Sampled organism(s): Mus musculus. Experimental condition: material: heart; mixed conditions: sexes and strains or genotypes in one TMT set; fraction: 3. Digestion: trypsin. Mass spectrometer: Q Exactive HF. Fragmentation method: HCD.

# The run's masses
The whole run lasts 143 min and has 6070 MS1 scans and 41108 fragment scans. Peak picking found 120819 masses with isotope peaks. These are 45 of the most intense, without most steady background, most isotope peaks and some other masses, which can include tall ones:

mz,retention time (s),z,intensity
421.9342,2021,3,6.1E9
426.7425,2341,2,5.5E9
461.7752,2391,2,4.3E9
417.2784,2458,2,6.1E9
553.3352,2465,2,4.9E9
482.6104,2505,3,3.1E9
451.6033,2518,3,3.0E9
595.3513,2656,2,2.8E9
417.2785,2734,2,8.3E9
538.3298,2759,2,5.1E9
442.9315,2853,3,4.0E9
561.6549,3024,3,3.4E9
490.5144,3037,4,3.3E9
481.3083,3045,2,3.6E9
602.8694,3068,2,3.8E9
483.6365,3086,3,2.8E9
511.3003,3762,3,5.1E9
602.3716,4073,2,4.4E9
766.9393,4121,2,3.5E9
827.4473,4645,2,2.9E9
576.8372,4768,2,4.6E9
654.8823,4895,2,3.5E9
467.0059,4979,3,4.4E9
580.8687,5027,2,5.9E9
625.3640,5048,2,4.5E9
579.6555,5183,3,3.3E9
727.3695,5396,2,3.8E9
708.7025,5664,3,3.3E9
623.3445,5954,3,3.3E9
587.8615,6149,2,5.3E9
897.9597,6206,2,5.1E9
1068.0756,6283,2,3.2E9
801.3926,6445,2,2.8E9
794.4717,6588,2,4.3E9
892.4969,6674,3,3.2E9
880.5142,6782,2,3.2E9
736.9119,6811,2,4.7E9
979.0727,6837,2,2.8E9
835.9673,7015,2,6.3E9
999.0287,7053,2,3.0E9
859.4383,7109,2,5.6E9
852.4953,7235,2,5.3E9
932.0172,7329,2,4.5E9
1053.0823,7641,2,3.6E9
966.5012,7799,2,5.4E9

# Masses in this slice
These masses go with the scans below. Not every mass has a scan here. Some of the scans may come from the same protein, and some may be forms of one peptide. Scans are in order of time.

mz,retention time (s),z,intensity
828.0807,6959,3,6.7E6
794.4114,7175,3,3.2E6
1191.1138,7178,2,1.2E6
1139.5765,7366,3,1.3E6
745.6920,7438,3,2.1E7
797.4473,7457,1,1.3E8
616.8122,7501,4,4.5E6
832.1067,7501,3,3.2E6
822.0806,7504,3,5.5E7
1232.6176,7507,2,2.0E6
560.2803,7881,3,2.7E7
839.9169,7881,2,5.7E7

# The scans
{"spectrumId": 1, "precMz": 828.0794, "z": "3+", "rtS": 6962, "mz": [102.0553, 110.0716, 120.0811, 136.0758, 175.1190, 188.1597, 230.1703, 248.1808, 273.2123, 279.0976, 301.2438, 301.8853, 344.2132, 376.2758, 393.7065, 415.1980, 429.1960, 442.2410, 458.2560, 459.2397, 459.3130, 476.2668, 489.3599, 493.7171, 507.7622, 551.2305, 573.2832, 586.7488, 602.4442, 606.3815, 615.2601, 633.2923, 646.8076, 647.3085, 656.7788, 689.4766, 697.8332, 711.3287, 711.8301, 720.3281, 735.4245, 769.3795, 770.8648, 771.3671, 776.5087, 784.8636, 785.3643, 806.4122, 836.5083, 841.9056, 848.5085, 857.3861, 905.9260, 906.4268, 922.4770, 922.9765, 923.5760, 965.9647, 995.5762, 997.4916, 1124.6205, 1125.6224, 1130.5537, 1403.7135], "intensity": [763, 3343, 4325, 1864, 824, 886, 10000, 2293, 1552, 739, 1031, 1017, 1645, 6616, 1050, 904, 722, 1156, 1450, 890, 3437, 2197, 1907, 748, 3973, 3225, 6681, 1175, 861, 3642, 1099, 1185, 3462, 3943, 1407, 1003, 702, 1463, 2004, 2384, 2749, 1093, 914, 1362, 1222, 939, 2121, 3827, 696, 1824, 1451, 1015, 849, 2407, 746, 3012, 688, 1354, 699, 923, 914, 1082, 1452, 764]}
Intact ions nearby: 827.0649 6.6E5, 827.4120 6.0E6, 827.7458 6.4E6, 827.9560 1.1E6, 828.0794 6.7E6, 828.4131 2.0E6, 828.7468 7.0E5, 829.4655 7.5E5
Labelled peaks:
y1 376.28
b1 344.21
b2 458.26
b3 573.28
b5^2 393.71
b7^2 507.76
b9^2 646.81
b10^2 711.33
b11^2 784.86
b13^2 905.93
y2-CH4SO 459.31
y3-CH4SO 606.38
y4-CH4SO 735.42
y5-CH4SO 848.51
y6-CH4SO 995.58
y7-CH4SO 1124.62
b5-NH3 769.38
b7-NH3 997.49
int(DGRI) 442.24
Imm-E 102.06
Imm-F 120.08
Imm-Y 136.08
cleaved tag 230.17
b9^2 M+1 647.31
b10^2 M+1 711.83
b11^2 M+1 785.36
b13^2 M+1 906.43
y7-CH4SO M+1 1125.62
Proposed sequence: [+229.1629]-NNDGRIDYDEFLEFM[+15.9949]K[+229.1629] picked at isotope +2 [near certain, 99%]

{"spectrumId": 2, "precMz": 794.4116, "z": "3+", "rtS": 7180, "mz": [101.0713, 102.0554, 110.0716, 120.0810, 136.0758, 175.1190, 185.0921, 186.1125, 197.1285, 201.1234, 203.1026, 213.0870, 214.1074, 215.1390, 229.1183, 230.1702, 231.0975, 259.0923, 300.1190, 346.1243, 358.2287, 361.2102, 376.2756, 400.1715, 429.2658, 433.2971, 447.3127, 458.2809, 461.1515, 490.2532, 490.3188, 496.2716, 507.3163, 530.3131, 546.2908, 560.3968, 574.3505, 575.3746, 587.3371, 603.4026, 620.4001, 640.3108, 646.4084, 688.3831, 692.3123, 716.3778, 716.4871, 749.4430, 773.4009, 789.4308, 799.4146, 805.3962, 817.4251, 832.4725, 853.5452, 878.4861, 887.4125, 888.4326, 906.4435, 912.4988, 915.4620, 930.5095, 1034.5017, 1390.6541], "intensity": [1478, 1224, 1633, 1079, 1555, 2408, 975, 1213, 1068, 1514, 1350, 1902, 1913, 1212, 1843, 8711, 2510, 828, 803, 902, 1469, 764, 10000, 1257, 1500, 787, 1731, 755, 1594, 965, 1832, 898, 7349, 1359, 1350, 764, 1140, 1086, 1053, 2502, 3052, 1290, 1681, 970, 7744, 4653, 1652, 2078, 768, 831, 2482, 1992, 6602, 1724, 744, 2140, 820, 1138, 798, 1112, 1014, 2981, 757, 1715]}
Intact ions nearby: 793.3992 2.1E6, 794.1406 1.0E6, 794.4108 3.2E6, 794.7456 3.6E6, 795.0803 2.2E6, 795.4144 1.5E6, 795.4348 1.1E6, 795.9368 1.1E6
Labelled peaks:
y1 376.28
y2 507.32
y3 620.40
y4 749.44
y5 878.49
b1 358.23
b2 429.27
b3 530.31
b4 587.34
b5 716.38
b6 817.43
b7 930.51
b11 1390.65
b6-H2O 799.41
b7-H2O 912.50
a5 688.38
a6 789.43
int(TED) 346.12
int(TEDD) 461.15
Imm-Q 101.07
Imm-E 102.06
cleaved tag 230.17
Proposed sequence: [+229.1629]-QATGETITEDDIEELMK[+229.1629] [near certain, 99%]

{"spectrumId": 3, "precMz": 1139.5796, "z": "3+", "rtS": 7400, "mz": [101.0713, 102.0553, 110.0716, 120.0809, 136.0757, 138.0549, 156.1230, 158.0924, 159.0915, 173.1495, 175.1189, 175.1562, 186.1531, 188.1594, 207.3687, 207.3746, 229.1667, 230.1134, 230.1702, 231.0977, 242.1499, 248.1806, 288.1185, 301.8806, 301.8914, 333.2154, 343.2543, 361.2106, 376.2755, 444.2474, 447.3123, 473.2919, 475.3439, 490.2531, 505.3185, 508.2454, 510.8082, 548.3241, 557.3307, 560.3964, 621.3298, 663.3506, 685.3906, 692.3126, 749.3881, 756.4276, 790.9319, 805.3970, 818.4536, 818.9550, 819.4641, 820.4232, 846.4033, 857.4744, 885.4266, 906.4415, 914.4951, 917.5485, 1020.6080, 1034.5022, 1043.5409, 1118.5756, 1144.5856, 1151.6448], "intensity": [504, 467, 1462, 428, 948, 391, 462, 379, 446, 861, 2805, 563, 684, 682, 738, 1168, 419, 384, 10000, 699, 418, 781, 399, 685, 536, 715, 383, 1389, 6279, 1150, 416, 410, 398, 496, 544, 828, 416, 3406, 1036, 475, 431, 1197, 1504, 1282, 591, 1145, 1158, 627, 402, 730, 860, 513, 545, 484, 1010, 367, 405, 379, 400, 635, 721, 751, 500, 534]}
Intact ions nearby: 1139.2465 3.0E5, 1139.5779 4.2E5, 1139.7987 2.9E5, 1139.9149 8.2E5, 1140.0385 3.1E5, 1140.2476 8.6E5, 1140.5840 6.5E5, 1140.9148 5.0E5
Labelled peaks:
y1 376.28
y3 548.32
y4 663.35
y5 1020.61
y5^2 510.81
y6 1151.64
y10^2 818.45
b1 361.21
b2 508.25
b3 621.33
b4 749.39
b5 820.42
y2-H2O 473.29
b2-CH4SO 444.25
b3-CH4SO 557.33
b4-CH4SO 685.39
b5-CH4SO 756.43
b6-CH4SO 857.47
b7-CH4SO 914.50
b8-CH4SO 1043.54
b9-CH4SO 1144.59
a1 333.22
int(ATG) 230.11
int(TGE) 288.12
Imm-Q 101.07
Imm-E 102.06
cleaved tag 230.17
y10^2 M+1 818.96
y10^2 M+2 819.46
Proposed sequence: [+229.1629]-MM[+15.9949]LQATGETITEDDIEELMK[+229.1629]DGDK[+229.1629] [very likely, 85%]

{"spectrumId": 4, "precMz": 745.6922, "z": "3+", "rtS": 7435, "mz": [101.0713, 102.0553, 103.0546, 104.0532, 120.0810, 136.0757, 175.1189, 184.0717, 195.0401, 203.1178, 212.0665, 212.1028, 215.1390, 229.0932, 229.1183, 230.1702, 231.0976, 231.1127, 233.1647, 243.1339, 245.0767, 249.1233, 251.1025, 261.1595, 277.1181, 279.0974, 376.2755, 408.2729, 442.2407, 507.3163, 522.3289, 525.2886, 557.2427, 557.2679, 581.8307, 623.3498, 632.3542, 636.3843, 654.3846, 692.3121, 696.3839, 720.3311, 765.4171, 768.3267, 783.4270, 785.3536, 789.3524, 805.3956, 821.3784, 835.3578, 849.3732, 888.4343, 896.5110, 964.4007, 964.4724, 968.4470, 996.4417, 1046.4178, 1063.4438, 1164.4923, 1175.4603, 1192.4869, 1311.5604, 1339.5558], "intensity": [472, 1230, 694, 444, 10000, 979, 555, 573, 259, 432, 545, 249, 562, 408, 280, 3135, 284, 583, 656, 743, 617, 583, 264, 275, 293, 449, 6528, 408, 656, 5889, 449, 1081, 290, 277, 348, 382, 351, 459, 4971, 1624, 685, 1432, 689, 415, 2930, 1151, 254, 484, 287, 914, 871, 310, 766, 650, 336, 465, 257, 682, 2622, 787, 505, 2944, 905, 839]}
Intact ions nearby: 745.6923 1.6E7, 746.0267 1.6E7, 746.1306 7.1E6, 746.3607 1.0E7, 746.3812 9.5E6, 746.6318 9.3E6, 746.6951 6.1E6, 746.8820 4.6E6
Labelled peaks:
y1 376.28
y2 507.32
y3 654.38
y4 783.43
y5 896.51
b2 229.09
b5 557.24
b7 785.35
b9 1063.44
b10 1192.49
b11 1339.56
y4-H2O 765.42
b2-NH3 212.07
b7-NH3 768.33
b9-NH3 1046.42
b10-NH3 1175.46
a10 1164.49
a11 1311.56
int(LE-CO) 215.14
int(ID) 229.12
int(FL-CO) 233.16
int(LE) 243.13
int(DE) 245.08
int(EF-CO) 249.12
int(DY-CO) 251.10
int(FL) 261.16
int(EF) 277.12
int(DY) 279.10
int(DGRI) 442.24
Imm-E 102.06
Imm-M 104.05
Imm-F 120.08
Imm-Y 136.08
cleaved tag 230.17
Proposed sequence: NNDGRIDYDEFLEFMK[+229.1629] [near certain, 99%]

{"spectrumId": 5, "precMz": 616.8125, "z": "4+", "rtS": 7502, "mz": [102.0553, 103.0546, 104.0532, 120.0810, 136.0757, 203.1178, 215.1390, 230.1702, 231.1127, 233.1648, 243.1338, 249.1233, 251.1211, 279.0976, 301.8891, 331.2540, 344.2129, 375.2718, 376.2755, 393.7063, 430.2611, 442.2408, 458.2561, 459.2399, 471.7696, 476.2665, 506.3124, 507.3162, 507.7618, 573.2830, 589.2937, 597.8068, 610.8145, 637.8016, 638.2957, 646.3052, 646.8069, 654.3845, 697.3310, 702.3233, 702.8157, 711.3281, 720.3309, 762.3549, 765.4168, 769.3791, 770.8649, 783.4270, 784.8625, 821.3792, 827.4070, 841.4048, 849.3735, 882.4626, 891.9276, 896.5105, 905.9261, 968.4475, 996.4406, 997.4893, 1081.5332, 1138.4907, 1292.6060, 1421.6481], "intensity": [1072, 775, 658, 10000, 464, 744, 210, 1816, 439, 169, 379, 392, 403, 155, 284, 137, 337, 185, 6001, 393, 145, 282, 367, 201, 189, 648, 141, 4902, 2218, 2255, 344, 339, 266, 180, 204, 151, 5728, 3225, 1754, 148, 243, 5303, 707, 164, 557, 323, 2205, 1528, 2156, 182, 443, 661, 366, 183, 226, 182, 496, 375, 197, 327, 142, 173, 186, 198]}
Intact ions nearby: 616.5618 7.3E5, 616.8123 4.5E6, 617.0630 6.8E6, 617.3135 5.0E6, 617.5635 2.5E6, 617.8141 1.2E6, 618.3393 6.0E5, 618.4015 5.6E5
Against scan 4, this peptide measures about 229.17 Da heavier. Recurring here: that scan's y1, y2, y3, y4 and y5. Moved by the same mass: scan 4's b2 to 458.26, b9 to 1292.61, b10 to 1421.65.
Labelled peaks:
y1 376.28
y2 507.32
y3 654.38
y4 783.43
y5 896.51
b1 344.21
b2 458.26
b3 573.28
b5^2 393.71
b7^2 507.76
b8^2 589.29
b9 1292.61
b9^2 646.81
b10 1421.65
b10^2 711.33
b11^2 784.86
b12^2 841.40
b13^2 905.93
y4-H2O 765.42
b5-NH3 769.38
b6-NH3 882.46
b7-NH3 997.49
b9-H2O^2 637.80
b9-NH3^2 638.30
b10-H2O^2 702.32
b10-NH3^2 702.82
a2 430.26
int(LE-CO) 215.14
int(LE) 243.13
int(DY) 279.10
int(DGRI) 442.24
Imm-E 102.06
Imm-M 104.05
Imm-F 120.08
Imm-Y 136.08
cleaved tag 230.17
Proposed sequence: [+229.1629]-NNDGRIDYDEFLEFMK[+229.1629] [near certain, 99%]

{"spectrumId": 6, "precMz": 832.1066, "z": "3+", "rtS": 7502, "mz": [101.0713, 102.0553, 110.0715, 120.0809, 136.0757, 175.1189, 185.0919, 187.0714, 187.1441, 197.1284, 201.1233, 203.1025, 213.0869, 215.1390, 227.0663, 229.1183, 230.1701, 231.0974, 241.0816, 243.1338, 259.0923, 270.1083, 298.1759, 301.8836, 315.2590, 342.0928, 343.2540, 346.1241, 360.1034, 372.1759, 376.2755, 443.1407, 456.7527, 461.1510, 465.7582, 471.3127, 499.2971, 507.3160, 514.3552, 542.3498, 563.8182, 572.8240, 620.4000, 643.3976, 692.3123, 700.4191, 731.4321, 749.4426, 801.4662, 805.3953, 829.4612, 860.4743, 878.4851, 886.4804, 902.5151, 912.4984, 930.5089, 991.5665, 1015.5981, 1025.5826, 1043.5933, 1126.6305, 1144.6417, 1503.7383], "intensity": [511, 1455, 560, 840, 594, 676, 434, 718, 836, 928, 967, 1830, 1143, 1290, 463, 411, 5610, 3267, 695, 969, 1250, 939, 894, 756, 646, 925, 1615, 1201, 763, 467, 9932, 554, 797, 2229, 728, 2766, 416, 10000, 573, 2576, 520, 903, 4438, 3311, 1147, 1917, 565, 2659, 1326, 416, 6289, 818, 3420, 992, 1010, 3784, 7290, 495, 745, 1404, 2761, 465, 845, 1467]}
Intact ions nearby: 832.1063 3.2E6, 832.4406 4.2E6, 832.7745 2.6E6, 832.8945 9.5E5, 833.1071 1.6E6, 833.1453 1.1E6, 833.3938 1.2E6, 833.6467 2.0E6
Against scan 2, this peptide measures about 113.09 Da heavier. Shared peaks include scan 2's y1, y2, y3, y4 and y5. Moved by the same mass: that scan's b1 to 471.31 (b2 here), b2 to 542.35 (b3 here), b3 to 643.40 (b4 here), b4 to 700.42 (b5 here), b5 to 829.46 (b6 here).
Labelled peaks:
y1 376.28
y2 507.32
y3 620.40
y4 749.44
y5 878.49
y6 991.57
b1 343.25
b2 471.31
b3 542.35
b4 643.40
b5 700.42
b6 829.46
b7 930.51
b8 1043.59
b9 1144.64
b12 1503.74
y4-H2O 731.43
y5-H2O 860.47
b7-H2O 912.50
b8-H2O 1025.58
b9-H2O 1126.63
a1 315.26
a3 514.36
a6 801.47
a7 902.52
a8 1015.60
int(GE) 187.07
int(TI-CO) 187.14
int(TI-H2O) 197.13
int(DI-CO) 201.12
int(ET-CO) 203.10
int(ET-H2O) 213.09
int(TI) 215.14
int(DI) 229.12
int(ET) 231.10
int(EE-H2O) 241.08
int(IE) 243.13
int(EE) 259.09
int(EDD-H2O) 342.09
int(TED) 346.12
int(EDD) 360.10
int(IEE) 372.18
int(TEDD) 461.15
Imm-Q 101.07
Imm-E 102.06
cleaved tag 230.17
Proposed sequence: [+229.1629]-LQATGETITEDDIEELMK[+229.1629] [near certain, 99%]

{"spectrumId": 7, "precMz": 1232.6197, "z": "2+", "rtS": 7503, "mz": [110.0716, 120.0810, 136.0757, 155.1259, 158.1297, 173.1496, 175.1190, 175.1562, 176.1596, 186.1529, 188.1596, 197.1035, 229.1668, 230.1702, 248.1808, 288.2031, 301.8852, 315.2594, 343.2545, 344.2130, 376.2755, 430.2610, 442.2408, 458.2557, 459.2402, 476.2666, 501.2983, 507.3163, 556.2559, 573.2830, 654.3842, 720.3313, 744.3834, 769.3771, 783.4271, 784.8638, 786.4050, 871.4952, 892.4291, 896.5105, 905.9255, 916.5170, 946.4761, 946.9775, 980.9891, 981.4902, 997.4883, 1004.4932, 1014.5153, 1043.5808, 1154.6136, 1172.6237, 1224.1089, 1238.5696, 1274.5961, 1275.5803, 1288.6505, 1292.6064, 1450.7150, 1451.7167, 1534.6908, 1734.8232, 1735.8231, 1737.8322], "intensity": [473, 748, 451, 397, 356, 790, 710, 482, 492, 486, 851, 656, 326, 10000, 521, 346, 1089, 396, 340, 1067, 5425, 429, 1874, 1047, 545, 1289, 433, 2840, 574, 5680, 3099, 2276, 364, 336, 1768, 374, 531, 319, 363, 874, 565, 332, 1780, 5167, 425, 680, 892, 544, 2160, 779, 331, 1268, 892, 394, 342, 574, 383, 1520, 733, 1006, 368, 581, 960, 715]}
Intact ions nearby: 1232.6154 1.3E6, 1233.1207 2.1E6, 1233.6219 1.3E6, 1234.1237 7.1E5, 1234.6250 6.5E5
Same neutral mass as scan 5, in a different charge state and at about the same time. Recurring here: scan 5's b9, b11^2, b13^2, y1, y2, y3, y4 and y5.
Labelled peaks:
y1 376.28
y2 507.32
y3 654.38
y4 783.43
y5 896.51
y6 1043.58
y7 1172.62
y9 1450.72
y13^2 946.48
b1 344.21
b2 458.26
b3 573.28
b5 786.41
b7 1014.52
b9 1292.61
b11^2 784.86
b13^2 905.93
y7-H2O 1154.61
b3-NH3 556.26
b5-NH3 769.38
b7-NH3 997.49
b9-H2O 1274.60
b9-NH3 1275.58
a2 430.26
precursor-NH3^2 1224.11
int(DGRI) 442.24
Imm-F 120.08
Imm-Y 136.08
cleaved tag 230.17
y9 M+1 1451.72
Proposed sequence: [+229.1629]-NNDGRIDYDEFLEFMK[+229.1629] [near certain, 99%]

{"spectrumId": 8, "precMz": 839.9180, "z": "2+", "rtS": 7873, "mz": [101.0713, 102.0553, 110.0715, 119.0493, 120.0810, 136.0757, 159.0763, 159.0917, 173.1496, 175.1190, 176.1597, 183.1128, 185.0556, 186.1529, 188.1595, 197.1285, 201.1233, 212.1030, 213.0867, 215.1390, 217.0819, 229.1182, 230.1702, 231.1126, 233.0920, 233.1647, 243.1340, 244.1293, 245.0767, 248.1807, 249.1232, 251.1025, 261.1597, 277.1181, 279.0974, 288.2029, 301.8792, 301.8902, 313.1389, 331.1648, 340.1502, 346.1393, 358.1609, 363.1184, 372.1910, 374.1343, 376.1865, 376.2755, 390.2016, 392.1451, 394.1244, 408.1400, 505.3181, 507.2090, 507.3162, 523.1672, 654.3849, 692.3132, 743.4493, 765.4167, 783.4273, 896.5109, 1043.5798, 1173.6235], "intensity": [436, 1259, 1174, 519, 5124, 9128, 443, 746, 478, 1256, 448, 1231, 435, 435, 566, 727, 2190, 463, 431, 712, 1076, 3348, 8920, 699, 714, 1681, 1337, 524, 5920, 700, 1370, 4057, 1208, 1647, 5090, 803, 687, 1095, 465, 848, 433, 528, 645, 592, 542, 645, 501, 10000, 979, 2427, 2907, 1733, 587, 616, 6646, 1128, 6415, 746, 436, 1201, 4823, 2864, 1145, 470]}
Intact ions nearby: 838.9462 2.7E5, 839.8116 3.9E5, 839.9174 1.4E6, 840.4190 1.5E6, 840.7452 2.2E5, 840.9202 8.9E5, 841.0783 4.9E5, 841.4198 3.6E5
Compared with scan 4, the neutral mass is about 556.23 Da lighter. The peaks in common include scan 4's y1, y2, y3, y4 and y5. Shifted by that mass: that scan's b7 to 229.12 (b2 here), b9 to 507.21 (b4 here).
Labelled peaks:
y1 376.28
y2 507.32
y3 654.38
y4 783.43
y5 896.51
y6 1043.58
b2 229.12
b4 507.21
y4-H2O 765.42
a2 201.12
int(LE-CO) 215.14
int(DE-CO) 217.08
int(FL-CO) 233.16
int(LE) 243.13
int(DE) 245.08
int(EF-CO) 249.12
int(DY-CO) 251.10
int(FL) 261.16
int(EF) 277.12
int(DY) 279.10
int(EFL-H2O) 372.19
int(DEF-H2O) 374.13
int(EFL) 390.20
int(DEF) 392.15
int(DYD) 394.12
int(YDE) 408.14
int(DYDE) 523.17
Imm-E 102.06
Imm-F 120.08
Imm-Y 136.08
cleaved tag 230.17
Proposed sequence: IDYDEFLEFMK[+229.1629] [near certain, 99%]

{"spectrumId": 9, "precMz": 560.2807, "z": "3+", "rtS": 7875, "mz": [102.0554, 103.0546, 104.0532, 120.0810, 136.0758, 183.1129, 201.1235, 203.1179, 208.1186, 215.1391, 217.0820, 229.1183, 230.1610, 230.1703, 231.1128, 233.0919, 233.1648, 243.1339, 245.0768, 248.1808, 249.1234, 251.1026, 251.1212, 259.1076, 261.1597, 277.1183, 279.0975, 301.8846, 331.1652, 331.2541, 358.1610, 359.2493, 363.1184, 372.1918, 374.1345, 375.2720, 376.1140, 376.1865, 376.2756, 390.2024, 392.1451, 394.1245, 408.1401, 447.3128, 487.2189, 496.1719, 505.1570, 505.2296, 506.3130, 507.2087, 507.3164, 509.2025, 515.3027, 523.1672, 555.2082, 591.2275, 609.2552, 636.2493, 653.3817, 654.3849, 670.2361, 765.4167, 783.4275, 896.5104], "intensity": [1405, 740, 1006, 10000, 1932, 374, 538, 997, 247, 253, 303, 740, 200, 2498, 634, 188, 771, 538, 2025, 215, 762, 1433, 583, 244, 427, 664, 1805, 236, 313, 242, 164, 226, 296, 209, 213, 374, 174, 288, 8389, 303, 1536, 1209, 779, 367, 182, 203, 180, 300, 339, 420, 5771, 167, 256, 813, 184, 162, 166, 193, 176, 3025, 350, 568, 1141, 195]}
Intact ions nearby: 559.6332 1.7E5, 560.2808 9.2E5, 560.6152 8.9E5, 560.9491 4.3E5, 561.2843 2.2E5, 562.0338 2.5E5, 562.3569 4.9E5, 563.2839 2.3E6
Same neutral mass as scan 8, in a different charge state and at about the same time. Shared peaks include that scan's b2, b4, y1, y2, y3, y4 and y5.
Labelled peaks:
y1 376.28
y2 507.32
y3 654.38
y4 783.43
y5 896.51
b2 229.12
b4 507.21
b5 636.25
y1-NH3 359.25
y4-H2O 765.42
a2 201.12
int(LE-CO) 215.14
int(DE-CO) 217.08
int(FL-CO) 233.16
int(LE) 243.13
int(DE) 245.08
int(EF-CO) 249.12
int(DY-CO) 251.10
int(EF-H2O) 259.11
int(FL) 261.16
int(EF) 277.12
int(DY) 279.10
int(EFL-H2O) 372.19
int(DEF-H2O) 374.13
int(EFL) 390.20
int(DEF) 392.15
int(DYD) 394.12
int(YDE) 408.14
int(DEFL) 505.23
int(DYDE) 523.17
int(YDEF) 555.21
Imm-E 102.06
Imm-M 104.05
Imm-F 120.08
Imm-Y 136.08
cleaved tag 230.17
Proposed sequence: IDYDEFLEFMK[+229.1629] [near certain, 99%]

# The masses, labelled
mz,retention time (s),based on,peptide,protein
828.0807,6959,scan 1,[+229.1629]-NNDGRIDYDEFLEFM[+15.9949]K[+229.1629] picked at isotope +2,Tnnc1
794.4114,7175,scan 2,[+229.1629]-QATGETITEDDIEELMK[+229.1629],Tnnc1
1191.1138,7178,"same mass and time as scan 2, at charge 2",[+229.1629]-QATGETITEDDIEELMK[+229.1629],Tnnc1
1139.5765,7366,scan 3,[+229.1629]-MM[+15.9949]LQATGETITEDDIEELMK[+229.1629]DGDK[+229.1629],Tnnc1
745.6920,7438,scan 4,NNDGRIDYDEFLEFMK[+229.1629],Tnnc1
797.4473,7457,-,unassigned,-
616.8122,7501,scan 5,[+229.1629]-NNDGRIDYDEFLEFMK[+229.1629],Tnnc1
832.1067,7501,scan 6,[+229.1629]-LQATGETITEDDIEELMK[+229.1629],Tnnc1
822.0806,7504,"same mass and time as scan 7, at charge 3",[+229.1629]-NNDGRIDYDEFLEFMK[+229.1629],Tnnc1
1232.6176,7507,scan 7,[+229.1629]-NNDGRIDYDEFLEFMK[+229.1629],Tnnc1
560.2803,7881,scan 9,IDYDEFLEFMK[+229.1629],Tnnc1
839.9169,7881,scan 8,IDYDEFLEFMK[+229.1629],Tnnc1

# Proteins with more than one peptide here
- Scans 1, 2, 3, 4, 5, 6, 7, 8 and 9: 5 peptides of Troponin C, slow skeletal and cardiac muscles (Tnnc1, P19123). These scans cover residues 119-158 of its 161 residues.